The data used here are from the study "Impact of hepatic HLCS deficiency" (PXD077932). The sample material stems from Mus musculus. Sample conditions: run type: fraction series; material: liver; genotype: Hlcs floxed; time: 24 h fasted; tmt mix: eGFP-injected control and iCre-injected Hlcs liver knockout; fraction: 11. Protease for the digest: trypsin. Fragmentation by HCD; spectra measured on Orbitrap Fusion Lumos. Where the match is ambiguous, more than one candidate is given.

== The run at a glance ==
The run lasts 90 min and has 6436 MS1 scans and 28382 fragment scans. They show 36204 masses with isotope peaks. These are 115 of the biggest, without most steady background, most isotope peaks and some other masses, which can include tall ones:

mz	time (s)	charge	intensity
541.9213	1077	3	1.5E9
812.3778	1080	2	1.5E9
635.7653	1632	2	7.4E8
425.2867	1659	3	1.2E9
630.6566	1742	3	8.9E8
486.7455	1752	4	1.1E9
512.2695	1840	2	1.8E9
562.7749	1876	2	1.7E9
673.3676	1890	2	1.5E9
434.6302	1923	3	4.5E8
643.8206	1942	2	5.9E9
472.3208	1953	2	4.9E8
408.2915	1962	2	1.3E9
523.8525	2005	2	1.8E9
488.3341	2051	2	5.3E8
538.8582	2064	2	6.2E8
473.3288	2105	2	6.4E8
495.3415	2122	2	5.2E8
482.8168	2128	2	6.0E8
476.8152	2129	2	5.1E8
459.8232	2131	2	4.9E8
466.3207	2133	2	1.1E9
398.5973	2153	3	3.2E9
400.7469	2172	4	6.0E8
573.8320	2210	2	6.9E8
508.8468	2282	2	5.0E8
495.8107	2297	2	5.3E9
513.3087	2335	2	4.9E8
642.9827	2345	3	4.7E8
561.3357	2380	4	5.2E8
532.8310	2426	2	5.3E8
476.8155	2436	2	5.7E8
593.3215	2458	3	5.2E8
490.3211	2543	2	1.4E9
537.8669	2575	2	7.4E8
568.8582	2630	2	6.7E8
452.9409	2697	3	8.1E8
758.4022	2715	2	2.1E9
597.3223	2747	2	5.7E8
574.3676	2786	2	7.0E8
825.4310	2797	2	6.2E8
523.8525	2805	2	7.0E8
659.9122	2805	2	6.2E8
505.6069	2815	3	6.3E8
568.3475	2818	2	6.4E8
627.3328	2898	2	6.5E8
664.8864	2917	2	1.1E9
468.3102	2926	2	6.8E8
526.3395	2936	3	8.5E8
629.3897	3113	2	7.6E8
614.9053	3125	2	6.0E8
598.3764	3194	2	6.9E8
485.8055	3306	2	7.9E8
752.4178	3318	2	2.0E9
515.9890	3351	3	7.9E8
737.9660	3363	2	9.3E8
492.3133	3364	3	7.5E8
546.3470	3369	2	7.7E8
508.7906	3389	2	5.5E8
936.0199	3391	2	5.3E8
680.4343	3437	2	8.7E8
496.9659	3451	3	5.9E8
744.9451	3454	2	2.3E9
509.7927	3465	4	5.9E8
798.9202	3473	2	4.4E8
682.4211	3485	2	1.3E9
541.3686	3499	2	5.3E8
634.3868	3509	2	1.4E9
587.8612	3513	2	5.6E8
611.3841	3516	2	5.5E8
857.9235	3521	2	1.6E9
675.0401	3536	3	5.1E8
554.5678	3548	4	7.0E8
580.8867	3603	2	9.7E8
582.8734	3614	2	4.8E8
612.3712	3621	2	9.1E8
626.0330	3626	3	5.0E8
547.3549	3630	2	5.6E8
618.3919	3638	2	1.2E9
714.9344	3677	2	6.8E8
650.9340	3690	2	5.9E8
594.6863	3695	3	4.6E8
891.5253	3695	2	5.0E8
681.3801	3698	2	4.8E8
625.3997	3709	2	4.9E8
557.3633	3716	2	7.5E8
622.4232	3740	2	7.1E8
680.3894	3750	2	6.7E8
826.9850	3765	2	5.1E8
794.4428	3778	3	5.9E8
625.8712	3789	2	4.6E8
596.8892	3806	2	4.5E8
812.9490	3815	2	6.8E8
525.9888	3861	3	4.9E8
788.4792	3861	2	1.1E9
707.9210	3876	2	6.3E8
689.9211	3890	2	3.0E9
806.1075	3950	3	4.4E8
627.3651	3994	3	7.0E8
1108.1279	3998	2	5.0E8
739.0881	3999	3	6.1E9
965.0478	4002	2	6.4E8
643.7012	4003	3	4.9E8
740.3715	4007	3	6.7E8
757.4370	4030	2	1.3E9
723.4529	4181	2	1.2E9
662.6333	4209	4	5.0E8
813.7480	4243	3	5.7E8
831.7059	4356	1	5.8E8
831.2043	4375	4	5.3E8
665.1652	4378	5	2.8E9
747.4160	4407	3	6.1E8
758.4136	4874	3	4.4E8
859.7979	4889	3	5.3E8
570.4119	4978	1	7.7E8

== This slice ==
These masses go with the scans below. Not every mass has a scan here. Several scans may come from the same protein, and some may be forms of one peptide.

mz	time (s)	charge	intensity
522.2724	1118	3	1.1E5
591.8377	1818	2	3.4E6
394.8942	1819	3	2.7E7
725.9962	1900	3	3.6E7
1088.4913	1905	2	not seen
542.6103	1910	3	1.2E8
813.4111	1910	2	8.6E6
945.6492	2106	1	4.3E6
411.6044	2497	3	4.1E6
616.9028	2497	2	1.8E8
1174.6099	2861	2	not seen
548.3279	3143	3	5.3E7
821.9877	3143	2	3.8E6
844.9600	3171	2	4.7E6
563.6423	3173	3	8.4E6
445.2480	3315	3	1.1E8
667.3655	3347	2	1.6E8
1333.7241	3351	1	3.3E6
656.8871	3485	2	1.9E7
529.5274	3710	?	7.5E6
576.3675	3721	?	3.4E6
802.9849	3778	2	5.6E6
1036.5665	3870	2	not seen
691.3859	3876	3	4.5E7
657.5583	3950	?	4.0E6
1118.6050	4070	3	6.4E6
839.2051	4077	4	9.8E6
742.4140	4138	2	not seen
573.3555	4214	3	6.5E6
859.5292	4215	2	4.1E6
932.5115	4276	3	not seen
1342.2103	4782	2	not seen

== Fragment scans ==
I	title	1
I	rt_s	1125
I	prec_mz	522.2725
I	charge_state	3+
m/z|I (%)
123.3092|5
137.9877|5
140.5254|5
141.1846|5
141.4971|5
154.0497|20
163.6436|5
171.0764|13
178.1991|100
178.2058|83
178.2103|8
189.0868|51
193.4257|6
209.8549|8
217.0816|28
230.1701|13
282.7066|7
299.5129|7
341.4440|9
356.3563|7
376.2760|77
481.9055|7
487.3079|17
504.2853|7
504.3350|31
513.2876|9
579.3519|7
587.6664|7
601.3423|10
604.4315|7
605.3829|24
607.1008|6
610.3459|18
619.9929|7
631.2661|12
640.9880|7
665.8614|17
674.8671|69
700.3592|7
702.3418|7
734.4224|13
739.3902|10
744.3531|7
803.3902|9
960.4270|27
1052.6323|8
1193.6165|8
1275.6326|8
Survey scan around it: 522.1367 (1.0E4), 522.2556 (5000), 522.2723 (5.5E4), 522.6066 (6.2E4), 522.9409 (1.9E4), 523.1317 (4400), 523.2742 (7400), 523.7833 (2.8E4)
Top candidate: SEEERVTETQK[+229.1629] (prob. 0.99)
Protein: Radixin (Rdx, P26043)
Fragment ions:
376.28 y_1
674.87 y_9²⁺
189.09 a_2
504.34 y_2
217.08 b_2
960.43 b_8
605.38 y_3
610.35 y_8²⁺
487.31 y_2-NH3
665.86 y_9-H2O²⁺
734.42 y_4
230.17 tag ion
631.27 b_5
739.39 y_10²⁺
601.34 y_8-H2O²⁺

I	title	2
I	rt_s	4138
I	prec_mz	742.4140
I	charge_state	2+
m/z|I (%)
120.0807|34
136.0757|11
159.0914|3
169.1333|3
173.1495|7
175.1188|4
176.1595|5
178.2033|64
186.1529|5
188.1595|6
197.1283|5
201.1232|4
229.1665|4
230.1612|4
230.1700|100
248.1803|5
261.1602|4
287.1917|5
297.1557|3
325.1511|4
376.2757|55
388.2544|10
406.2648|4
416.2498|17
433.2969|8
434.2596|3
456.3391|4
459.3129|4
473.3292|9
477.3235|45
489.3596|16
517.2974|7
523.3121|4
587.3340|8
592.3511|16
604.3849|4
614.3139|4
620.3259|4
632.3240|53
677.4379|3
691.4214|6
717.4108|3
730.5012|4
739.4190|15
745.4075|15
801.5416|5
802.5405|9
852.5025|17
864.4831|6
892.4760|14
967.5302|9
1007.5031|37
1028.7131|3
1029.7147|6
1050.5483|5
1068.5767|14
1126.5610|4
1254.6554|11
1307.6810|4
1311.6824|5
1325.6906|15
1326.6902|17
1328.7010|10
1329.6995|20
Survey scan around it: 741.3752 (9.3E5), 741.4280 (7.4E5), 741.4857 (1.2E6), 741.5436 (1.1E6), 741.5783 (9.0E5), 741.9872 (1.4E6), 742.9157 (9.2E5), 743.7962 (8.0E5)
Top candidate: [+229.1629]-WTDLFDTK[+229.1629] (prob. 0.99)
Protein: Tripeptidyl-peptidase 2 (Tpp2, Q64514)
Fragment ions:
230.17 tag ion
376.28 y_1
632.32 b_3
477.32 y_2
1007.50 b_6
120.08 immonium F
852.50 y_5
416.25 b_1
592.35 y_3
739.42 y_4
745.41 b_4
892.48 b_5
1068.58 y_7
388.25 a_1
967.53 y_6
517.30 b_2
864.48 a_5
459.31 y_2-H2O
614.31 b_3-H2O
261.16 internal LF
159.09 immonium W
717.41 a_4

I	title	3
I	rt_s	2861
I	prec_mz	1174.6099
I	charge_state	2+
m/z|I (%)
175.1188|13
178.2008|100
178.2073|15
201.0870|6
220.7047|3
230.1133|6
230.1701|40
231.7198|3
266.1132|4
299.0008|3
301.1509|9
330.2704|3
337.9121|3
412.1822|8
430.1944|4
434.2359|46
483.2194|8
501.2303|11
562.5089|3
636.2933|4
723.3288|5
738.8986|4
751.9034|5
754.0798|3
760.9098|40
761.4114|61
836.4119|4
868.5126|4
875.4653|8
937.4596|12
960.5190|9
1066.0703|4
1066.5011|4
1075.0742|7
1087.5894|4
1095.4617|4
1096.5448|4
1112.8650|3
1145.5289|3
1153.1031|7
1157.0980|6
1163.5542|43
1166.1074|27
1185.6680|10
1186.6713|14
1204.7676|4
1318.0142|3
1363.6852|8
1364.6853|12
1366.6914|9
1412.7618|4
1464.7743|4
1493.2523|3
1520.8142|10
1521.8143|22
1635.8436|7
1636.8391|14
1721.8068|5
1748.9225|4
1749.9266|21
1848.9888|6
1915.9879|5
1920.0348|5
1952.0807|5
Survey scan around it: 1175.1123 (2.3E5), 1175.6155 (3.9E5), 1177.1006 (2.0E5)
Top candidate: EATQAVLDK[+229.1629]PETLSSDASTR (prob. 0.99)
Protein: Very long-chain specific acyl-CoA dehydrogenase, mitochondrial (Acadvl, P50544)
Fragment ions:
761.41 y_12²⁺ M+1
434.24 y_4
1163.55 y_11
760.91 y_12²⁺
230.17 tag ion
1166.11 p-NH3²⁺
1636.84 y_13 M+1
1186.67 b_9 M+1
175.12 y_1
937.46 y_9
501.23 b_5
1520.81 y_12
1185.67 b_9
301.15 internal ATQ
483.22 b_5-H2O
412.18 b_4-H2O
1635.84 y_13
201.09 b_2
751.90 y_12-H2O²⁺
723.33 y_7
836.41 y_8
636.29 y_6
430.19 b_4
1748.92 y_14
1066.50 y_10

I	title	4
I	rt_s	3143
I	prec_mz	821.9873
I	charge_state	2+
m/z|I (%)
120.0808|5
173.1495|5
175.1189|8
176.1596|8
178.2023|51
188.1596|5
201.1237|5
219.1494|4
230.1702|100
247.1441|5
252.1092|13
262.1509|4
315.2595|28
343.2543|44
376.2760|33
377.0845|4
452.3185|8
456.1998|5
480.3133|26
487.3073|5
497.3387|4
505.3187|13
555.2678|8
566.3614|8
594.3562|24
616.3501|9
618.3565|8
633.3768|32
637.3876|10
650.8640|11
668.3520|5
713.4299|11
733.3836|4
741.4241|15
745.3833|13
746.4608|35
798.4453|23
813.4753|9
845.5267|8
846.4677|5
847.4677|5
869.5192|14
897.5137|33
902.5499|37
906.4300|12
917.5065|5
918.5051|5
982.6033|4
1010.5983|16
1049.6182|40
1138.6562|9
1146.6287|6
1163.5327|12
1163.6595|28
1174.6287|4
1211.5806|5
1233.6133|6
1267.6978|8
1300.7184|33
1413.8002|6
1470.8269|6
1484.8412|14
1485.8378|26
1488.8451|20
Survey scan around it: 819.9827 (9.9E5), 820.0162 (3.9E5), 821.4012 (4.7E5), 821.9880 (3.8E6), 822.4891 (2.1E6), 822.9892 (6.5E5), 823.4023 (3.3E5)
Top candidate: [+229.1629]-IHNFGVIQEK[+229.1629] (prob. 0.99)
Protein: Very long-chain specific acyl-CoA dehydrogenase, mitochondrial (Acadvl, P50544)
Fragment ions:
230.17 tag ion
343.25 b_1
1049.62 y_7
902.55 y_6
746.46 y_4
1300.72 y_9
897.51 b_6
376.28 y_1
633.38 y_3
1163.66 y_8
315.26 a_1
480.31 b_2
594.36 b_3
798.45 b_5
1010.60 b_7
741.42 b_4
869.52 a_6
505.32 y_2
252.11 internal HN
713.43 a_4
650.86 y_9²⁺
813.48 p-NH3²⁺
616.35 y_3-NH3
1138.66 b_8
452.32 a_2
566.36 a_3
845.53 y_5
1267.70 b_9
1146.63 y_8-NH3
456.20 internal HNFG
120.08 immonium F
487.31 y_2-H2O
982.60 a_7

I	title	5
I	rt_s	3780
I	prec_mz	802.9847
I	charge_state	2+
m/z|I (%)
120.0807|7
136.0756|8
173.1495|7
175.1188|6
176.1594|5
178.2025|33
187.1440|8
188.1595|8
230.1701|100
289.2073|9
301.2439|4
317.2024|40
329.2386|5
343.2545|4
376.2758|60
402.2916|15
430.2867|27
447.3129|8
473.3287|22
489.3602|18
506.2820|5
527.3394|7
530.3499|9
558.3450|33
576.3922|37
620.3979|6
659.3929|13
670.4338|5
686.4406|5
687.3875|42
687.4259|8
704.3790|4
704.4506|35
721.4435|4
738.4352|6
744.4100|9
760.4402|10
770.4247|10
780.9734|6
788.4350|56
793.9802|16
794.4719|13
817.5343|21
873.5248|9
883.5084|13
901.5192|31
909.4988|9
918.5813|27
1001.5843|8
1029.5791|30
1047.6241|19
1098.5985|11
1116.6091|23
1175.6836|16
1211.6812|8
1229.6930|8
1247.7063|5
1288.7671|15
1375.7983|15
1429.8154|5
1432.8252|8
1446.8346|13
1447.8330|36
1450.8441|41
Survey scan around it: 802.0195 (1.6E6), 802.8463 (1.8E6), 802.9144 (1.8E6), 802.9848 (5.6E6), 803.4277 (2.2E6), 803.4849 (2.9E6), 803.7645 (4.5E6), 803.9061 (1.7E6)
Top candidate: [+229.1629]-SLQETIQSLK[+229.1629] (prob. 0.99)
Protein: Transmembrane protein 214 (Tmem214, Q8BM55)
Fragment ions:
230.17 tag ion
376.28 y_1
788.44 b_5
687.39 b_4
317.20 b_1
576.39 y_3
704.45 y_4
558.35 b_3
901.52 b_6
1029.58 b_7
918.58 y_6
430.29 b_2
1116.61 b_8
817.53 y_5
1047.62 y_7
489.36 y_2
793.98 p-H2O²⁺
1175.68 y_8
402.29 a_2
1288.77 y_9
794.47 p-NH3²⁺
659.39 a_4
883.51 b_6-H2O
1098.60 b_8-H2O
770.42 b_5-H2O
760.44 a_5
289.21 a_1
873.52 a_6
530.35 a_3
1211.68 b_9-H2O
687.43 y_4-NH3
1229.69 b_9
1001.58 a_7
686.44 y_4-H2O

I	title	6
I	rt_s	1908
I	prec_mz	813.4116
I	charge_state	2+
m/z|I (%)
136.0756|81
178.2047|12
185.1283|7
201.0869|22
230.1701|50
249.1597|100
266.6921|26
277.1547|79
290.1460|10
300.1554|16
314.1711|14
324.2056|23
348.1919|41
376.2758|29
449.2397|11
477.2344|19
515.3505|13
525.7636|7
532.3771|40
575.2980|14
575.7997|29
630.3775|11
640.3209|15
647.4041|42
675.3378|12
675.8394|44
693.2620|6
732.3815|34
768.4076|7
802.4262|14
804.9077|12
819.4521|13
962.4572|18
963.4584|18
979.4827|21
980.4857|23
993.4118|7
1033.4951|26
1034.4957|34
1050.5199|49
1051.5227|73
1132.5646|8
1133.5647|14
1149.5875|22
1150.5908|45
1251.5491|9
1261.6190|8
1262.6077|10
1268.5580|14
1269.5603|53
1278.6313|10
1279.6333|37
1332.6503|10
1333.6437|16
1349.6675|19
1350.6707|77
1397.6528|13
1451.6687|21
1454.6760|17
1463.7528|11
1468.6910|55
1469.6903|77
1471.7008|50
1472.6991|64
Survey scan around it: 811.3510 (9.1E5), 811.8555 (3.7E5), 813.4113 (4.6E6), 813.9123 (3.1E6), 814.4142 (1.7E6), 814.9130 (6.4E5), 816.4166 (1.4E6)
Top candidate: YLAEVAC[+57.0215]GDDRK[+229.1629] (prob. 0.99)
Protein: 14-3-3 protein theta (Ywhaq, P68254)
Fragment ions:
249.16 a_2
136.08 immonium Y
277.15 b_2
230.17 tag ion
1050.52 y_7
647.40 y_3
348.19 b_3
532.38 y_2
376.28 y_1
1033.50 y_7-NH3
980.49 y_6 M+1
1149.59 y_8
201.09 internal AE
979.48 y_6
477.23 b_4
1349.67 y_10
963.46 y_6-NH3 M+1
962.46 y_6-NH3
1333.64 y_10-NH3 M+1
300.16 internal AEV
575.30 y_8²⁺
802.43 y_5-NH3
314.17 internal LAE
515.35 y_2-NH3
819.45 y_5
675.34 y_10²⁺
630.38 y_3-NH3
449.24 a_4
1332.65 y_10-NH3
1278.63 y_9
1132.56 y_8-NH3
185.13 internal LA
525.76 y_7²⁺

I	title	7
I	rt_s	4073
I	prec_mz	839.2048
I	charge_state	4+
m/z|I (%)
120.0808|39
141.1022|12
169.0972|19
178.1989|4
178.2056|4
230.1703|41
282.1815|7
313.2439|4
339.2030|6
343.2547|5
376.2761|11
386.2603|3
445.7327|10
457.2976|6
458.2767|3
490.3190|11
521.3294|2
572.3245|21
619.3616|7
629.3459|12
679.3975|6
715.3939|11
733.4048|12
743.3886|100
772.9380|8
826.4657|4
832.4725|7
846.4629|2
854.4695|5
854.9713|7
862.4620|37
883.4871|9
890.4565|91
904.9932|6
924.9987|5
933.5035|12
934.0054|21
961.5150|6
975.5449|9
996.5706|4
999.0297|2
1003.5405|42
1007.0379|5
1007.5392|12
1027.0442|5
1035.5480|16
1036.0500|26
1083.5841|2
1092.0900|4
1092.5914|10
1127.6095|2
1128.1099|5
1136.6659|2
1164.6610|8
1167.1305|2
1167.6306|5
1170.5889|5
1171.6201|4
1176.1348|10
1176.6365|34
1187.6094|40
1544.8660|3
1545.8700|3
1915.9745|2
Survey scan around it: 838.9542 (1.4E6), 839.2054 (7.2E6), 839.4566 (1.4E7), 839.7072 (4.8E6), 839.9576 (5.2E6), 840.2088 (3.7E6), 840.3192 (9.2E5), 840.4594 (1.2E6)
Top candidate: [+229.1629]-LNDGNFIPALGFGTYK[+229.1629]PEEVNENK[+229.1629] (prob. 0.99)
Protein: Aldo-keto reductase family 1, member C19 (Akr1c19, G3X9Y6)
Fragment ions:
743.39 b_5
890.46 b_6
1003.54 b_7
230.17 tag ion
1187.61 y_8
120.08 immonium F
862.46 a_6
1036.05 y_14²⁺ M+1
572.32 b_3
934.01 y_12²⁺ M+1
169.10 internal PA
1035.55 y_14²⁺
629.35 b_4
733.40 y_4
933.50 y_12²⁺
1007.54 y_13²⁺ M+1
141.10 internal PA-CO
715.39 y_4-H2O
376.28 y_1
490.32 y_2
1176.13 y_17²⁺
1092.59 y_15²⁺ M+1
975.54 a_7
772.94 y_9²⁺
854.97 y_10²⁺ M+1
282.18 internal IPA
619.36 y_3
832.47 y_5
679.40 internal GTYK[+229.1629]
961.52 y_6
339.20 internal PALG
904.99 y_11²⁺
457.30 b_2
1007.04 y_13²⁺
1170.59 y_8-NH3
1027.04 y_14-NH3²⁺
1167.63 y_17-NH3²⁺
343.25 b_1
1128.11 y_16²⁺ M+1
925.00 y_12-NH3²⁺
854.47 y_10²⁺
1092.09 y_15²⁺
1171.62 b_9
1545.87 y_9 M+1
1544.87 y_9
521.33 internal YK[+229.1629]
1127.61 y_16²⁺
1167.13 y_17-H2O²⁺

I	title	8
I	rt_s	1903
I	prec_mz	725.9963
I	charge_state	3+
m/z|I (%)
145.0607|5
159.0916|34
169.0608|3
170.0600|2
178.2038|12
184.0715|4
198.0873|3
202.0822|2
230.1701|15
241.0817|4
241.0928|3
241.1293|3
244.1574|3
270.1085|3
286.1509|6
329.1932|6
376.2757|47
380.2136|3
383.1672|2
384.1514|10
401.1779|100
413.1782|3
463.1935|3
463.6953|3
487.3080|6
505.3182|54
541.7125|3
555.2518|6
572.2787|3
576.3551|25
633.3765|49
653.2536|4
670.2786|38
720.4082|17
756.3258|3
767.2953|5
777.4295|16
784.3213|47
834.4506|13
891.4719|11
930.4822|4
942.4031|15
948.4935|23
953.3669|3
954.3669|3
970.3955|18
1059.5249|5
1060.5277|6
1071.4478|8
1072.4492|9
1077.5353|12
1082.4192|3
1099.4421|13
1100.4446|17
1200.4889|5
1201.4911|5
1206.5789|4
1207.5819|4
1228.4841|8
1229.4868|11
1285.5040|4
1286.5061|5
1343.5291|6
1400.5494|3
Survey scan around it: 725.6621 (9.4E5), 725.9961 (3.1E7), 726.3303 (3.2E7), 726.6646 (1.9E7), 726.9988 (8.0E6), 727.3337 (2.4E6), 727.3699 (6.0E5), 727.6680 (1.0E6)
Top candidate: REDPGDNWEEGGGGSGAEK[+229.1629] (prob. 0.99)
Protein: Protein CDV3 (Cdv3, Q4VAA2)
Fragment ions:
401.18 b_3
505.32 y_2
633.38 y_4
376.28 y_1
784.32 b_7
670.28 b_6
159.09 immonium W
576.36 y_3
948.49 y_9
970.40 b_8
720.41 y_5
1100.44 b_9 M+1
777.43 y_6
230.17 tag ion
942.40 a_8
1099.44 b_9
834.45 y_7
1077.54 y_10
1229.49 b_10 M+1
891.47 y_8
384.15 b_3-NH3
1072.45 a_9 M+1
1071.45 a_9
1228.48 b_10
555.25 b_5
487.31 y_2-H2O
286.15 b_2
1060.53 y_10-H2O M+1
1059.52 y_10-H2O
1201.49 a_10 M+1
145.06 internal GS
1286.51 b_11 M+1
767.30 b_7-NH3
1200.49 a_10
184.07 internal GGS-H2O
930.48 y_9-H2O
653.25 b_6-NH3
1207.58 y_11 M+1
1285.50 b_11
1206.58 y_11
1082.42 b_9-NH3
756.33 a_7
270.11 internal DPG
244.16 y_2-H2O²⁺
954.37 b_8-NH3 M+1
541.71 b_9-NH3²⁺
953.37 b_8-NH3
380.21 y_6-H2O²⁺
383.17 b_3-H2O
202.08 internal GGS

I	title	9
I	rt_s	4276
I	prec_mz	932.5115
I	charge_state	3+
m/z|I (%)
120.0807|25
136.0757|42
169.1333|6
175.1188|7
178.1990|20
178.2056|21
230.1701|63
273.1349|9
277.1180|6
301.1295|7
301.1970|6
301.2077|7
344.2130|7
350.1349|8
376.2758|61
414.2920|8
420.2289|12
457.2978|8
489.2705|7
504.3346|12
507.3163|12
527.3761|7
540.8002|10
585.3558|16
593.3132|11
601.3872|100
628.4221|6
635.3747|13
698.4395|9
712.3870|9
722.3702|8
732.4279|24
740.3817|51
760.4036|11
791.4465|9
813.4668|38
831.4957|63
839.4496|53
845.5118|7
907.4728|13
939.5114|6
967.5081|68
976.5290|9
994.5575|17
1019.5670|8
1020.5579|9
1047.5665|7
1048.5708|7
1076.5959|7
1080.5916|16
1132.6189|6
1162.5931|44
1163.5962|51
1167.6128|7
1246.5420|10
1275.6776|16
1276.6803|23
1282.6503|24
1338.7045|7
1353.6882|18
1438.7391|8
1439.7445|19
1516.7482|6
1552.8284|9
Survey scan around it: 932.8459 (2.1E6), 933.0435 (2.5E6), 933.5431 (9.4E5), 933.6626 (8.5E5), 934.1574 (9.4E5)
Top candidate: [+229.1629]-NLQLDYADLYLIHYPVQMK[+229.1629] (prob. 0.99)
Protein: Aldo-keto reductase family 1, member C19 (Akr1c19, G3X9Y6)
Fragment ions:
831.50 y_5
230.17 tag ion
376.28 y_1
1163.60 b_8 M+1
1162.59 b_8
136.08 immonium Y
813.47 b_5
1276.68 b_9 M+1
994.56 y_6
1275.68 b_9
585.36 b_3
635.37 y_3
507.32 y_2
698.44 b_4
976.53 b_6
457.30 b_2
1438.74 b_10
1019.57 a_7
350.13 internal DYA
344.21 b_1
1048.57 b_7 M+1
489.27 y_6-NH3²⁺
1047.57 b_7

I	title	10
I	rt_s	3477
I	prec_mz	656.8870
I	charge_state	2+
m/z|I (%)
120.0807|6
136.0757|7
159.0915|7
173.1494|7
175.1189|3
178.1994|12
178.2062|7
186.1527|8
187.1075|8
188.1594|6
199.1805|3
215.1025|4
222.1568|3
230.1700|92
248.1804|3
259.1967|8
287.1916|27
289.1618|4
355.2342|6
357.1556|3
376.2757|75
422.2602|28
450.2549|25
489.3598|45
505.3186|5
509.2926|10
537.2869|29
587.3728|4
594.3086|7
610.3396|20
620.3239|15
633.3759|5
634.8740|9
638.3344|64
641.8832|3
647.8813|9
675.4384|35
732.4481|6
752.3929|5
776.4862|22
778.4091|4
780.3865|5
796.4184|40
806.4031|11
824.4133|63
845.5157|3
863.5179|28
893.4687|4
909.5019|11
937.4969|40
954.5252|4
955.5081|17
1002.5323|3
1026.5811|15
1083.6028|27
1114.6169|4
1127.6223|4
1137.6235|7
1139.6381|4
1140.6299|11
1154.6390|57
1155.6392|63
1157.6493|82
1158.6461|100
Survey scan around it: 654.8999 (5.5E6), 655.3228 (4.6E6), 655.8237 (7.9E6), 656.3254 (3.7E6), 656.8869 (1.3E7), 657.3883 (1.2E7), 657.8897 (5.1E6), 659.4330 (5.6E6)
Top candidate: [+229.1629]-GYSTWLK[+229.1629] (prob. 0.99)
Protein: Radixin (Rdx, P26043)
Fragment ions:
230.17 tag ion
376.28 y_1
638.33 b_4
824.41 b_5
489.36 y_2
796.42 a_5
937.50 b_6
675.44 y_3
537.29 b_3
422.26 a_2
863.52 y_5
287.19 b_1
450.25 b_2
776.49 y_4
610.34 a_4
1026.58 y_6
620.32 b_4-H2O
806.40 b_5-H2O
909.50 a_6
509.29 a_3
647.88 p-H2O²⁺
259.20 a_1
136.08 immonium Y
159.09 immonium W
845.52 y_5-H2O

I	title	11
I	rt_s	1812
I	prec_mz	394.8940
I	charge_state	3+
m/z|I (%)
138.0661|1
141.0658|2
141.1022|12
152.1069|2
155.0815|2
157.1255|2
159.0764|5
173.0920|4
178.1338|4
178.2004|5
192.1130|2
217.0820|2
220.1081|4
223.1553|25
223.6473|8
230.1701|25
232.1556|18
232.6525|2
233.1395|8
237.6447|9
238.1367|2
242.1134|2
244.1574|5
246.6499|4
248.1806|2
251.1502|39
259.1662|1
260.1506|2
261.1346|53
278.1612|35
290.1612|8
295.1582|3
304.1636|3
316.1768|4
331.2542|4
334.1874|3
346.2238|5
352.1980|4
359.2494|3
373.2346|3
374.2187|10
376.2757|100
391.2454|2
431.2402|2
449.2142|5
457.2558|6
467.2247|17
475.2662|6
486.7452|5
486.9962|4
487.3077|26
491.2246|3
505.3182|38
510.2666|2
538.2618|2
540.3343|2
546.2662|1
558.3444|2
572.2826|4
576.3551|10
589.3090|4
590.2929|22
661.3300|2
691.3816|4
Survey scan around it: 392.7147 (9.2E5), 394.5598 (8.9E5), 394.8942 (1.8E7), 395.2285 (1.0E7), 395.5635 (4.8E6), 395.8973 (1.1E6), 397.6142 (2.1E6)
Top candidate: LHQLDAEK[+229.1629] (prob. 0.98)
Protein: Tripeptidyl-peptidase 2 (Tpp2, Q64514)
Fragment ions:
376.28 y_1
251.15 b_2
505.32 y_2
487.31 y_2-H2O
230.17 tag ion
223.16 a_2
590.29 b_5-NH3
576.36 y_3
237.64 b_4-H2O²⁺
233.14 b_2-H2O
475.27 b_4-NH3
244.16 y_2-H2O²⁺
246.65 b_4²⁺
691.38 y_4
589.31 b_5-H2O
304.16 b_5²⁺
359.25 y_1-NH3
295.16 b_5-H2O²⁺
661.33 b_6-NH3
558.34 y_3-H2O
238.14 b_4-NH3²⁺

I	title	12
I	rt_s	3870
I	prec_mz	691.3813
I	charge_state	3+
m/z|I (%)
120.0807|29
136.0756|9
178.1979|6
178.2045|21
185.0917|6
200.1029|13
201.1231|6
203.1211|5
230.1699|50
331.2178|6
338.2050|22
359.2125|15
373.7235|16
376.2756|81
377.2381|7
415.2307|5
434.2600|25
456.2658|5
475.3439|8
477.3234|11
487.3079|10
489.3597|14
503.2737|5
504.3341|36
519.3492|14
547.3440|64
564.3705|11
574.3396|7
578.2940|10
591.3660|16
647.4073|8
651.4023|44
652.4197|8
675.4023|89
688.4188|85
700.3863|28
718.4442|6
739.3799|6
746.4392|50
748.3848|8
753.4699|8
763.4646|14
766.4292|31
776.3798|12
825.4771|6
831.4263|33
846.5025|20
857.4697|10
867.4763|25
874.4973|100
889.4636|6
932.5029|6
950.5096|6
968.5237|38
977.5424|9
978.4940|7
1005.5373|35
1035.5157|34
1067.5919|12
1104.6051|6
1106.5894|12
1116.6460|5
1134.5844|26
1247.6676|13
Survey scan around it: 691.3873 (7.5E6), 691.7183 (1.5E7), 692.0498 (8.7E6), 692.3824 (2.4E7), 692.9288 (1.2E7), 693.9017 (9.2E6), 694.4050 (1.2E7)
Top candidate: [+229.1629]-FGIQAQMVTTDFQK[+229.1629] (prob. 0.99)
Protein: Proteasome subunit beta type-3 (Psmb3, Q9R1P1)
Fragment ions:
874.50 b_6
675.40 b_4
376.28 y_1
547.34 b_3
746.44 b_5
230.17 tag ion
651.40 y_3
968.52 y_6
504.33 y_2
1005.54 b_7
766.43 y_4
120.08 immonium F
434.26 b_2
867.48 y_5
846.50 a_6
519.35 a_3
200.10 internal QA
1067.59 y_7
857.47 b_6-NH3
487.31 y_2-NH3
977.54 a_7
647.41 a_4
377.24 b_1
718.44 a_5
1104.61 b_8
201.12 internal VT
950.51 y_6-H2O

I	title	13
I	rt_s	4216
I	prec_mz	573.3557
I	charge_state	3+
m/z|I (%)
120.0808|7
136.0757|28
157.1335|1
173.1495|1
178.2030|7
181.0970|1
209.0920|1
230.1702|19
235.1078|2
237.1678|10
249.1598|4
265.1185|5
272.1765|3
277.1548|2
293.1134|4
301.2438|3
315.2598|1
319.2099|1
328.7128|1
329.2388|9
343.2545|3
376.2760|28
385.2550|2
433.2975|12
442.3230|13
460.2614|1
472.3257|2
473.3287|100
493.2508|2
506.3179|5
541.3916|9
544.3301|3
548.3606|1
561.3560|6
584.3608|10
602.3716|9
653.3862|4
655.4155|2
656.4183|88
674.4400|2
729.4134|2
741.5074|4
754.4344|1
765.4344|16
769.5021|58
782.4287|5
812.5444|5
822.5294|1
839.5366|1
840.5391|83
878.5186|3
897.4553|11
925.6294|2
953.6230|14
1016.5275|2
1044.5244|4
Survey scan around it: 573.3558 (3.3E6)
Top candidate: [+229.1629]-VLVDLAIYEPK[+229.1629] (prob. 0.99)
Protein: Large ribosomal subunit protein bL20m (Mrpl20, Q9CQL4)
Fragment ions:
473.33 y_2
656.42 b_4
840.54 b_6
769.50 b_5
376.28 y_1
136.08 immonium Y
230.17 tag ion
765.43 y_4
953.62 b_7
442.32 b_2
237.17 y_2²⁺
584.36 y_3-H2O
541.39 b_3
329.24 b_1
602.37 y_3
265.12 internal YE-CO
812.54 a_6
741.51 a_5
293.11 internal YE
249.16 internal IY-CO
301.24 a_1
878.52 y_5
925.63 a_7
277.15 internal IY
822.53 b_6-H2O

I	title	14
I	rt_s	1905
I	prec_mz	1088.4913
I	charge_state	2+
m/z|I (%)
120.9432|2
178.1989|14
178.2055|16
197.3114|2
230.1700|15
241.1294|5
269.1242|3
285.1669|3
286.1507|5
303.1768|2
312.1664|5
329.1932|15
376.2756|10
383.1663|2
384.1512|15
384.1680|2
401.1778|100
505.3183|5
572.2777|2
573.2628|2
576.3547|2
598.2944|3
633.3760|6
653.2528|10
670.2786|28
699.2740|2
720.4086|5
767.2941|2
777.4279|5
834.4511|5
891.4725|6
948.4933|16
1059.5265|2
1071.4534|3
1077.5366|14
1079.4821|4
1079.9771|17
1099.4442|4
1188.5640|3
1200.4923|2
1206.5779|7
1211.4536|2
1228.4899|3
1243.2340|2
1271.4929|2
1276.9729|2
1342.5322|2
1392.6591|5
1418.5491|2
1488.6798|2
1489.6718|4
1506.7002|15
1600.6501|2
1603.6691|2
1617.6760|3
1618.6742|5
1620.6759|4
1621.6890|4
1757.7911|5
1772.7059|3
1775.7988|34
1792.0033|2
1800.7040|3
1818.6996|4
The same neutral mass as scan 8, in a different charge state and at about the same time. Recurring here: that scan's y_4, y_5, y_6, y_7, y_8, y_9, y_10 and y_11.
Top candidate: REDPGDNWEEGGGGSGAEK[+229.1629] (prob. 0.99)
Protein: Protein CDV3 (Cdv3, Q4VAA2)
Fragment ions:
401.18 b_3
1775.80 y_16
670.28 b_6
1079.98 p-NH3²⁺
948.49 y_9
384.15 b_3-NH3
230.17 tag ion
1506.70 y_13
1077.54 y_10
376.28 y_1
653.25 b_6-NH3
1206.58 y_11
633.38 y_4
891.47 y_8
286.15 b_2
1392.66 y_12
720.41 y_5
777.43 y_6
834.45 y_7
505.32 y_2
1757.79 y_16-H2O
1489.67 y_13-NH3
1099.44 b_9
1079.48 p-H2O²⁺
1071.45 a_9
1228.49 b_10
1772.71 a_18
269.12 b_2-NH3
1800.70 b_18
1188.56 y_11-H2O
1059.53 y_10-H2O
576.35 y_3
1200.49 a_10
1342.53 b_12
1211.45 b_10-NH3
767.29 b_7-NH3
1488.68 y_13-H2O
383.17 b_3-H2O
699.27 internal PGDNWE

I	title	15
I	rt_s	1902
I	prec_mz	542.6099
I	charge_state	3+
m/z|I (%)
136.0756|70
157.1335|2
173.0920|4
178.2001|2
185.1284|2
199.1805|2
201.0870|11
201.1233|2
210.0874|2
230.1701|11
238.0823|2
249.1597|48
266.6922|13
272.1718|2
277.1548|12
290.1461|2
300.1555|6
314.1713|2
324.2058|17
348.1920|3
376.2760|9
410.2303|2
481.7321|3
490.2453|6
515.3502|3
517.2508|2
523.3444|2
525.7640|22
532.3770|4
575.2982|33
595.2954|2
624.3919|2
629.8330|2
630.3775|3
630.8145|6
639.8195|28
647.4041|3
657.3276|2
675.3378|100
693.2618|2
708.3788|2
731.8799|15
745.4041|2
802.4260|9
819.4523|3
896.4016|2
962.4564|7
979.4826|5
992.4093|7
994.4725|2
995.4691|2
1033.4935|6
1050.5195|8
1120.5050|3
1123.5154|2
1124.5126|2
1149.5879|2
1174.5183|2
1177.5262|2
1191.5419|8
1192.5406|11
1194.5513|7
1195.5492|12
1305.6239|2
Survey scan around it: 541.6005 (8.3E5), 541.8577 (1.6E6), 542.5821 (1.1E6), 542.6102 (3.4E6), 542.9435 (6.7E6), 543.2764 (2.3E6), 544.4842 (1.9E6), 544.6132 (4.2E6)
The same neutral mass as scan 6, in a different charge state and at about the same time. Shared peaks include scan 6's y_3, y_5, y_6, y_7, y_7²⁺, y_8, y_8²⁺ and y_10²⁺.
Top candidate: YLAEVAC[+57.0215]GDDRK[+229.1629] (prob. 0.99)
Protein: 14-3-3 protein theta (Ywhaq, P68254)
Fragment ions:
675.34 y_10²⁺
136.08 immonium Y
249.16 a_2
575.30 y_8²⁺
639.82 y_9²⁺
525.76 y_7²⁺
324.21 y_3²⁺
731.88 y_11²⁺
266.69 y_2²⁺
277.15 b_2
230.17 tag ion
201.09 internal AE
802.43 y_5-NH3
376.28 y_1
1050.52 y_7
962.46 y_6-NH3
1033.49 y_7-NH3
490.25 y_6²⁺
300.16 internal AEV
630.81 y_9-H2O²⁺
979.48 y_6
173.09 internal AE-CO
532.38 y_2
647.40 y_3
481.73 y_6-NH3²⁺
819.45 y_5
348.19 b_3
515.35 y_2-NH3
630.38 y_3-NH3
185.13 internal LA
410.23 y_5²⁺
1149.59 y_8
517.25 y_7-NH3²⁺
314.17 internal LAE
157.13 internal LA-CO
745.40 y_4-NH3

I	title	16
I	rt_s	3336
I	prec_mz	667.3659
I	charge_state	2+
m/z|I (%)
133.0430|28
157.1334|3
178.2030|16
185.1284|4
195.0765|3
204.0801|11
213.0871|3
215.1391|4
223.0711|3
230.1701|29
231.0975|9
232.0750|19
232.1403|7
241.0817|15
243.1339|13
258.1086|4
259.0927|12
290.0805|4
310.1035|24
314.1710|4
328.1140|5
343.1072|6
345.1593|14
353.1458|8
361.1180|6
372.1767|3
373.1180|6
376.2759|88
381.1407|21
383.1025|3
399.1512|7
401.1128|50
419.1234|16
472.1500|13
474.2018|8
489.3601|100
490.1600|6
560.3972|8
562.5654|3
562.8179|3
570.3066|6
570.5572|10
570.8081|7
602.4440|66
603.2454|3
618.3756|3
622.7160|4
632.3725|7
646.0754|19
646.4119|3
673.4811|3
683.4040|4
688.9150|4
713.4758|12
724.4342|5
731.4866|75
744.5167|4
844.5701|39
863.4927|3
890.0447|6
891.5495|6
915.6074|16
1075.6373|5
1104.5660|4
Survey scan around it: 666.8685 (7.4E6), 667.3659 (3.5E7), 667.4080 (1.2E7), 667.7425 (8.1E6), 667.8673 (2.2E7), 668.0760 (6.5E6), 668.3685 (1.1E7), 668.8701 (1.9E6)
Top candidate: EEC[+57.0215]ALEIIK[+229.1629] (prob. 0.99)
Protein: 11-beta-hydroxysteroid dehydrogenase 1 (Hsd11b1, P50172)
Fragment ions:
489.36 y_2
376.28 y_1
731.49 y_4
602.44 y_3
401.11 b_3-H2O
844.57 y_5
230.17 tag ion
133.04 immonium C(cam)
232.08 internal C[+57.0215]A
419.12 b_3
915.61 y_6
241.08 b_2-H2O
345.16 internal C[+57.0215]AL
472.15 b_4-H2O
243.13 internal LE
713.48 y_4-H2O
259.09 b_2
204.08 internal C[+57.0215]A-CO
231.10 a_2
474.20 internal EC[+57.0215]AL
361.12 internal EC[+57.0215]A
490.16 b_4
343.11 internal EC[+57.0215]A-H2O
1075.64 y_7
185.13 internal AL
314.17 internal ALE
215.14 internal LE-CO
290.08 internal EC[+57.0215]
157.13 internal AL-CO
603.25 b_5

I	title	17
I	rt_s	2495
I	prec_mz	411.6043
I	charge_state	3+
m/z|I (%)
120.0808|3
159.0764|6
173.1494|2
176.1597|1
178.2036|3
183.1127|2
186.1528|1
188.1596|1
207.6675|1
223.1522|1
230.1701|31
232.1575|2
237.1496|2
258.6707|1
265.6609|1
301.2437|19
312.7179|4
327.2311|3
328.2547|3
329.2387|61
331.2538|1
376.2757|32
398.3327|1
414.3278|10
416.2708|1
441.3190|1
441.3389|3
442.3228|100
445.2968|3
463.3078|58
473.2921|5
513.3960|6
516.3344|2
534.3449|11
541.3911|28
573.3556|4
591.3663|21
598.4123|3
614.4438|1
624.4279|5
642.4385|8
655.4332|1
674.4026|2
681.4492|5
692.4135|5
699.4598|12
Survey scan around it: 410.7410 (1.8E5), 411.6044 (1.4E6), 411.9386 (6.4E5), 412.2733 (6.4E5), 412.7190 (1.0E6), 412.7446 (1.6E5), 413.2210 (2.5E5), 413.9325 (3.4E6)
Top candidate: [+229.1629]-VIVTGASK[+229.1629] (prob. 0.99)
Protein: 11-beta-hydroxysteroid dehydrogenase 1 (Hsd11b1, P50172)
Fragment ions:
442.32 b_2
329.24 b_1
463.31 y_2
376.28 y_1
230.17 tag ion
541.39 b_3
591.37 y_4
301.24 a_1
699.46 b_5
534.34 y_3
414.33 a_2
642.44 b_4
513.40 a_3
159.08 internal TG
692.41 y_5
624.43 b_4-H2O
681.45 b_5-H2O
573.36 y_4-H2O
445.30 y_2-H2O
516.33 y_3-H2O
674.40 y_5-H2O
232.16 y_2²⁺
223.15 y_2-H2O²⁺
614.44 a_4
258.67 y_3-H2O²⁺

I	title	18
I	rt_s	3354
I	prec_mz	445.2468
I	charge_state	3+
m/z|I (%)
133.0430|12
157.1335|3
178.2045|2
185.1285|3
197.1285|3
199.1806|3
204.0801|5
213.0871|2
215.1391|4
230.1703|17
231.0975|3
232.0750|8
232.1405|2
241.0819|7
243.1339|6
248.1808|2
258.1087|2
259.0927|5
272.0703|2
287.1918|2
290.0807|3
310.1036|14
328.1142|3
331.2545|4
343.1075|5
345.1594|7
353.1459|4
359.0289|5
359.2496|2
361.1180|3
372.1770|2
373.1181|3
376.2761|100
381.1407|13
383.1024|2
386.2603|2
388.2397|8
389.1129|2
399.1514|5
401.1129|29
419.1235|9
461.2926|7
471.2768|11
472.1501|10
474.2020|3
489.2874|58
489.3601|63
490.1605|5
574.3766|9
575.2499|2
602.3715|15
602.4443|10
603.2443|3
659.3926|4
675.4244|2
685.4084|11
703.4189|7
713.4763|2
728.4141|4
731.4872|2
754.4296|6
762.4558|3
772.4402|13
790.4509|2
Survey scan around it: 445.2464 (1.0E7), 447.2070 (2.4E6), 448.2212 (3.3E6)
Same neutral mass as scan 16, in a different charge state and at about the same time. Recurring here: that scan's b_2, b_3, b_4, b_5, y_1, y_2, y_3 and y_4.
Top candidate: EEC[+57.0215]ALEIIK[+229.1629] (prob. 0.99)
Protein: 11-beta-hydroxysteroid dehydrogenase 1 (Hsd11b1, P50172)
Fragment ions:
376.28 y_1
489.36 y_2
401.11 b_3-H2O
230.17 tag ion
133.04 immonium C(cam)
602.44 y_3
472.15 b_4-H2O
419.12 b_3
232.08 internal C[+57.0215]A
345.16 internal C[+57.0215]AL
241.08 b_2-H2O
243.13 internal LE
490.16 b_4
259.09 b_2
204.08 internal C[+57.0215]A-CO
343.11 internal EC[+57.0215]A-H2O
215.14 internal LE-CO
361.12 internal EC[+57.0215]A
603.24 b_5
474.20 internal EC[+57.0215]AL
290.08 internal EC[+57.0215]
185.13 internal AL
231.10 a_2
157.13 internal AL-CO
359.25 y_1-NH3
713.48 y_4-H2O
272.07 internal EC[+57.0215]-H2O
731.49 y_4
575.25 a_5

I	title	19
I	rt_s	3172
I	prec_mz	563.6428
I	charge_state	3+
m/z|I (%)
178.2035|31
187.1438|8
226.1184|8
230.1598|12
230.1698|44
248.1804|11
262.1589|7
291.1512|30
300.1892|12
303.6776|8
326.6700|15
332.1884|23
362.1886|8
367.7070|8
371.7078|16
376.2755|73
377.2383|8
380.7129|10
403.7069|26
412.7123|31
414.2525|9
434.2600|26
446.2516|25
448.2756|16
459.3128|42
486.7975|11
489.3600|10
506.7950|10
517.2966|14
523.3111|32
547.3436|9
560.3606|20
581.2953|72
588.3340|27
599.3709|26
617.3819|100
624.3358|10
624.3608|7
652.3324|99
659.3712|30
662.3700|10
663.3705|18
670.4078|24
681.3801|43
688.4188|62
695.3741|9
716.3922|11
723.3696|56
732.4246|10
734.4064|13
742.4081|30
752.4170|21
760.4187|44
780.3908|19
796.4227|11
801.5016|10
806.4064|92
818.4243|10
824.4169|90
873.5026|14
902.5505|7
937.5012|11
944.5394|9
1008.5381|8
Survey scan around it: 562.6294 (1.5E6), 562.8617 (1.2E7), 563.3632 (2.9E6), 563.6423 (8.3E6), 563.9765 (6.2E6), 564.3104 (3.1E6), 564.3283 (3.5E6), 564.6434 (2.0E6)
Top candidate: [+229.1629]-FGM[+15.9949]AATLAGTM[+15.9949]K[+229.1629] (prob. 0.99)
Protein: Very long-chain specific acyl-CoA dehydrogenase, mitochondrial (Acadvl, P50544)
Fragment ions:
617.38 y_4-CH4SO
652.33 b_4
806.41 b_6-H2O
824.42 b_6
376.28 y_1
581.30 b_3
688.42 y_5-CH4SO
723.37 b_5
230.17 tag ion
760.42 b_6-CH4SO
681.38 y_4
459.31 y_2-CH4SO
523.31 y_2
659.37 b_5-CH4SO
588.33 b_4-CH4SO
434.26 b_2
332.19 y_4-H2O²⁺
752.42 y_5
560.36 y_3-CH4SO
663.37 y_4-H2O
517.30 b_3-CH4SO
873.50 b_7-CH4SO
734.41 y_5-H2O
230.16 y_2-CH4SO²⁺
937.50 b_7
796.42 a_6
801.50 y_6-CH4SO
624.34 a_4
695.37 a_5
944.54 b_8-CH4SO
367.71 y_5-H2O²⁺
377.24 b_1
303.68 y_3-H2O²⁺
1008.54 b_8
262.16 y_2²⁺
624.36 y_3
902.55 y_7-CH4SO

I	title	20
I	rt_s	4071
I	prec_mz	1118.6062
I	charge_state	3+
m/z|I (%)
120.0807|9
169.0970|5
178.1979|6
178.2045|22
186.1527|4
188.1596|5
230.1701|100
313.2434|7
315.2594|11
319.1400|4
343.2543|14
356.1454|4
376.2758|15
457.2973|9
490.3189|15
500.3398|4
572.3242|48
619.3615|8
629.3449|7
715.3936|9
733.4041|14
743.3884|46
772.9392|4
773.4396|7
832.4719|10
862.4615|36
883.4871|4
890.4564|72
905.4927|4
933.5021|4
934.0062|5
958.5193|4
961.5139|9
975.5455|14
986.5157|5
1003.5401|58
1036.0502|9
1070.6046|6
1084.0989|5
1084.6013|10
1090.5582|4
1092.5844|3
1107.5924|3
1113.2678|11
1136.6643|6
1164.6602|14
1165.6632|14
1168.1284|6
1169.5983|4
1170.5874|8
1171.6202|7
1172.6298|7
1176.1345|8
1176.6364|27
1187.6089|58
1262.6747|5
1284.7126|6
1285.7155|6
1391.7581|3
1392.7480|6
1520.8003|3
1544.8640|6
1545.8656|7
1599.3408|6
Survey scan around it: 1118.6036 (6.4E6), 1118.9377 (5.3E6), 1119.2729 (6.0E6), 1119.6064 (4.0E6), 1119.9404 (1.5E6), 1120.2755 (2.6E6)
Same neutral mass as scan 7, in a different charge state and at about the same time. Recurring here: that scan's y_4, y_5, y_6, y_8, y_9, y_9²⁺, y_12²⁺ and y_17²⁺.
Top candidate: [+229.1629]-LNDGNFIPALGFGTYK[+229.1629]PEEVNENK[+229.1629] (prob. 0.99)
Protein: Aldo-keto reductase family 1, member C19 (Akr1c19, G3X9Y6)
Fragment ions:
230.17 tag ion
890.46 b_6
1187.61 y_8
1003.54 b_7
572.32 b_3
743.39 b_5
862.46 a_6
490.32 y_2
376.28 y_1
343.25 b_1
733.40 y_4
975.55 a_7
315.26 a_1
832.47 y_5
1084.60 b_16²⁺ M+1
120.08 immonium F
961.51 y_6
457.30 b_2
715.39 y_4-H2O
619.36 y_3
1176.13 y_17²⁺
1170.59 y_8-NH3
629.34 b_4
1172.63 b_9 M+1
1545.87 y_9 M+1
773.44 y_9²⁺ M+1
1171.62 b_9
1544.86 y_9
1285.72 b_10 M+1
1284.71 b_10
986.52 b_7-NH3
169.10 internal PA
1084.10 b_16²⁺
934.01 y_12²⁺ M+1
319.14 internal GNF
933.50 y_12²⁺
356.15 internal PEE
772.94 y_9²⁺
1090.56 y_7
1169.60 y_8-H2O

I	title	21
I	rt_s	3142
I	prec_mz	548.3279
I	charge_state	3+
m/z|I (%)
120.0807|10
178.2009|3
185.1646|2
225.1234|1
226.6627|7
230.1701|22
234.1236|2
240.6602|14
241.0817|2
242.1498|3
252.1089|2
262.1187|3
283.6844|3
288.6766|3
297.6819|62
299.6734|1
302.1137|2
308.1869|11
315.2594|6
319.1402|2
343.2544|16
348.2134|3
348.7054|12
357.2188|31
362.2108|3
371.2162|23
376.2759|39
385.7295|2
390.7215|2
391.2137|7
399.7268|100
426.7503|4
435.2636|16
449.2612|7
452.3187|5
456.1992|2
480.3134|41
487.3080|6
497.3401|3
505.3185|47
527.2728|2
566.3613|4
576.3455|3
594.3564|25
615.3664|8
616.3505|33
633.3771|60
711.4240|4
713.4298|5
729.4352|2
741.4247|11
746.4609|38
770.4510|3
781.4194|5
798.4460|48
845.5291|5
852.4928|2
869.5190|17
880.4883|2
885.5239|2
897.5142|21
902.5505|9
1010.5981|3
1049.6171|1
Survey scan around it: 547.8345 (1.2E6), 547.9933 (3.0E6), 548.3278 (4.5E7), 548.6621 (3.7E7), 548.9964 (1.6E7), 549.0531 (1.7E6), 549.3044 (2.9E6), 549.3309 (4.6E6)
Same neutral mass as scan 4, at another charge and at about the same time. Shared peaks include scan 4's b_7, y_1, y_2, y_3, y_4, y_5, y_6 and y_7.
Top candidate: [+229.1629]-IHNFGVIQEK[+229.1629] (prob. 0.99)
Protein: Very long-chain specific acyl-CoA dehydrogenase, mitochondrial (Acadvl, P50544)
Fragment ions:
399.73 b_5²⁺
297.68 b_3²⁺
633.38 y_3
798.45 b_5
505.32 y_2
480.31 b_2
376.28 y_1
746.46 y_4
616.35 y_3-NH3
594.36 b_3
371.22 b_4²⁺
230.17 tag ion
897.51 b_6
869.52 a_6
343.25 b_1
240.66 b_2²⁺
741.42 b_4
308.19 y_3-H2O²⁺
120.08 immonium F
902.55 y_6
615.37 y_3-H2O
391.21 b_5-NH3²⁺
449.26 b_6²⁺
487.31 y_2-H2O
315.26 a_1
781.42 b_5-NH3
845.53 y_5
713.43 a_4
452.32 a_2
566.36 a_3
362.21 b_4-H2O²⁺
288.68 b_3-H2O²⁺
262.12 internal NF
1010.60 b_7
242.15 internal IQ
576.35 b_3-H2O
770.45 a_5
234.12 internal NF-CO
456.20 internal HNFG
319.14 internal NFG
880.49 b_6-NH3
252.11 internal HN
390.72 b_5-H2O²⁺
729.44 y_4-NH3
885.52 y_6-NH3
1049.62 y_7

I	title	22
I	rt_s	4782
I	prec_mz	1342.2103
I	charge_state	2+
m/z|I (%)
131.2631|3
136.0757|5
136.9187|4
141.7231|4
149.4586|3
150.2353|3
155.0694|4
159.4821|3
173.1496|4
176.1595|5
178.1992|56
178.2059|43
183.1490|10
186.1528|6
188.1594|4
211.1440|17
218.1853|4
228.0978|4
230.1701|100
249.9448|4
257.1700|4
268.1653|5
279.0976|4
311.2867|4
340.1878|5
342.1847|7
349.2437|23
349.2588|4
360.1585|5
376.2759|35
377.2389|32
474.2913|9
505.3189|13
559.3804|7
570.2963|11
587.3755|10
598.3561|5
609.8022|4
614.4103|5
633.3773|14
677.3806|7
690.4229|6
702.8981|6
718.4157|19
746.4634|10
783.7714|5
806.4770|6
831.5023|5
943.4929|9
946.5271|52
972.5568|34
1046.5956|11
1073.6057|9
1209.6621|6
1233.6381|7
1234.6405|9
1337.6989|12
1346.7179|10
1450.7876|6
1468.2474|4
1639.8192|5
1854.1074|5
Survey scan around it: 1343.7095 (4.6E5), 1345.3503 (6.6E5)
Top candidate: [+229.1629]-FPLMLDVYELC[+57.0215]TPELQEK[+229.1629] (prob. 0.99)
Protein: Ubiquitin carboxyl-terminal hydrolase 14 (Usp14, Q9JMA1)
Fragment ions:
230.17 tag ion
946.53 b_6
376.28 y_1
972.56 y_6
377.24 b_1
349.24 a_1
718.42 b_4
211.14 internal PL
633.38 y_3
505.32 y_2
1337.70 b_9
570.30 internal PLMLD
587.38 b_3
1346.72 y_9
183.15 internal PL-CO
746.46 y_4
1234.64 y_8 M+1
474.29 b_2
1073.61 y_7
559.38 a_3
342.18 internal PLM
1233.64 y_8
690.42 a_4
1450.79 b_10
831.50 b_5
360.16 internal MLD
136.08 immonium Y
340.19 internal PEL

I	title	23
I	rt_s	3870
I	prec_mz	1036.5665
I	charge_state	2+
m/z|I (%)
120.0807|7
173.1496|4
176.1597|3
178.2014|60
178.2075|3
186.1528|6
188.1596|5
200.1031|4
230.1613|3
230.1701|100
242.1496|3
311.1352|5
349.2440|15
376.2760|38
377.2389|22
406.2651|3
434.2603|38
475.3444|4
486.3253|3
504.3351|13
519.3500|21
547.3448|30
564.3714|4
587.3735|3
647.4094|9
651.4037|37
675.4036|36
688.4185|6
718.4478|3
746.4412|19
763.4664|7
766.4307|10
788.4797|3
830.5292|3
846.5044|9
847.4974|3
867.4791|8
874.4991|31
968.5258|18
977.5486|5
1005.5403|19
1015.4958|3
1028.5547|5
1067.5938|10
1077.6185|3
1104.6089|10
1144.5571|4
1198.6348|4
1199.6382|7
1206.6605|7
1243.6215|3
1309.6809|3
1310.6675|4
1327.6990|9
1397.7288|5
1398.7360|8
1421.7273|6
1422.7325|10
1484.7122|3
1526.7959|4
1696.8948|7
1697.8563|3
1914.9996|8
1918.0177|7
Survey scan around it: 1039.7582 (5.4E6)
The same neutral mass as scan 12, at another charge and at about the same time. Shared peaks include that scan's b_8, y_1, y_2, y_3, y_4, y_5, y_6 and y_7.
Top candidate: [+229.1629]-FGIQAQMVTTDFQK[+229.1629] (prob. 0.99)
Protein: Proteasome subunit beta type-3 (Psmb3, Q9R1P1)
Fragment ions:
230.17 tag ion
434.26 b_2
376.28 y_1
651.40 y_3
675.40 b_4
874.50 b_6
547.34 b_3
377.24 b_1
519.35 a_3
746.44 b_5
1005.54 b_7
968.53 y_6
349.24 a_1
504.34 y_2
1104.61 b_8
1422.73 b_11 M+1
1067.59 y_7
766.43 y_4
647.41 a_4
846.50 a_6
1398.74 y_10 M+1
867.48 y_5
120.08 immonium F
1421.73 b_11
1397.73 y_10
977.55 a_7
1198.63 y_8
200.10 internal QA
406.27 a_2
718.45 a_5
486.33 y_2-H2O
242.15 internal IQ

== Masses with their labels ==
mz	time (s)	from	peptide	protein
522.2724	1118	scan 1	SEEERVTETQK[+229.1629]	Rdx
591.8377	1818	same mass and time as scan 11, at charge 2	LHQLDAEK[+229.1629]	Tpp2
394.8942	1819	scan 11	LHQLDAEK[+229.1629]	Tpp2
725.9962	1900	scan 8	REDPGDNWEEGGGGSGAEK[+229.1629]	Cdv3
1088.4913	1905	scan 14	REDPGDNWEEGGGGSGAEK[+229.1629]	Cdv3
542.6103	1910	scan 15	YLAEVAC[+57.0215]GDDRK[+229.1629]	Ywhaq
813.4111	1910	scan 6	YLAEVAC[+57.0215]GDDRK[+229.1629]	Ywhaq
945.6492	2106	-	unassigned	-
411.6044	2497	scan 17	[+229.1629]-VIVTGASK[+229.1629]	Hsd11b1
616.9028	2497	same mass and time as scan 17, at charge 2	[+229.1629]-VIVTGASK[+229.1629]	Hsd11b1
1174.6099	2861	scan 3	EATQAVLDK[+229.1629]PETLSSDASTR	Acadvl
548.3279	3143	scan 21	[+229.1629]-IHNFGVIQEK[+229.1629]	Acadvl
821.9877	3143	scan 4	[+229.1629]-IHNFGVIQEK[+229.1629]	Acadvl
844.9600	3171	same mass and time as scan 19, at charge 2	[+229.1629]-FGM[+15.9949]AATLAGTM[+15.9949]K[+229.1629]	Acadvl
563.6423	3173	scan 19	[+229.1629]-FGM[+15.9949]AATLAGTM[+15.9949]K[+229.1629]	Acadvl
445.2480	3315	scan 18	EEC[+57.0215]ALEIIK[+229.1629]	Hsd11b1
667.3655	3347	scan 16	EEC[+57.0215]ALEIIK[+229.1629]	Hsd11b1
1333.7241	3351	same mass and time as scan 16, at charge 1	EEC[+57.0215]ALEIIK[+229.1629]	Hsd11b1
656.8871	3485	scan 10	[+229.1629]-GYSTWLK[+229.1629]	Rdx
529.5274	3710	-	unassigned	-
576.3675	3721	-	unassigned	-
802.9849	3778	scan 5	[+229.1629]-SLQETIQSLK[+229.1629]	Tmem214
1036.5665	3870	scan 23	[+229.1629]-FGIQAQMVTTDFQK[+229.1629]	Psmb3
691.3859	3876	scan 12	[+229.1629]-FGIQAQMVTTDFQK[+229.1629]	Psmb3
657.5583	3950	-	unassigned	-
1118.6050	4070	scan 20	[+229.1629]-LNDGNFIPALGFGTYK[+229.1629]PEEVNENK[+229.1629]	Akr1c19
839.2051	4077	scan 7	[+229.1629]-LNDGNFIPALGFGTYK[+229.1629]PEEVNENK[+229.1629]	Akr1c19
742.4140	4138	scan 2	[+229.1629]-WTDLFDTK[+229.1629]	Tpp2
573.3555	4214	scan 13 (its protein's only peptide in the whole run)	[+229.1629]-VLVDLAIYEPK[+229.1629]	Mrpl20 (rests on one peptide)
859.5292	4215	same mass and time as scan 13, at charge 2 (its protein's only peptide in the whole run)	[+229.1629]-VLVDLAIYEPK[+229.1629]	Mrpl20 (rests on one peptide)
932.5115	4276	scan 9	[+229.1629]-NLQLDYADLYLIHYPVQMK[+229.1629]	Akr1c19
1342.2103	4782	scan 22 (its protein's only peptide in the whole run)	[+229.1629]-FPLMLDVYELC[+57.0215]TPELQEK[+229.1629]	Usp14 (rests on one peptide)

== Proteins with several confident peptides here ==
- Scans 1 and 10: 2 peptides of Radixin (Rdx, P26043). These scans cover residues 54-60 and 510-520 of its 583 residues.
- Scans 2 and 11: 2 peptides of Tripeptidyl-peptidase 2 (Tpp2, Q64514). These scans cover residues 1073-1080 and 1186-1193 of its 1262 residues.
- Scans 3, 4, 19 and 21: 3 peptides of Very long-chain specific acyl-CoA dehydrogenase, mitochondrial (Acadvl, P50544). These scans cover residues 44-63, 343-354 and 374-383 of its 656 residues.
- Scans 7, 9 and 20: 2 peptides of Aldo-keto reductase family 1, member C19 (Akr1c19, G3X9Y6). These scans cover residues 10-33 and 105-123 of its 323 residues.
- Scans 16, 17 and 18: 2 peptides of 11-beta-hydroxysteroid dehydrogenase 1 (Hsd11b1, P50172). These scans cover residues 37-44 and 239-247 of its 292 residues.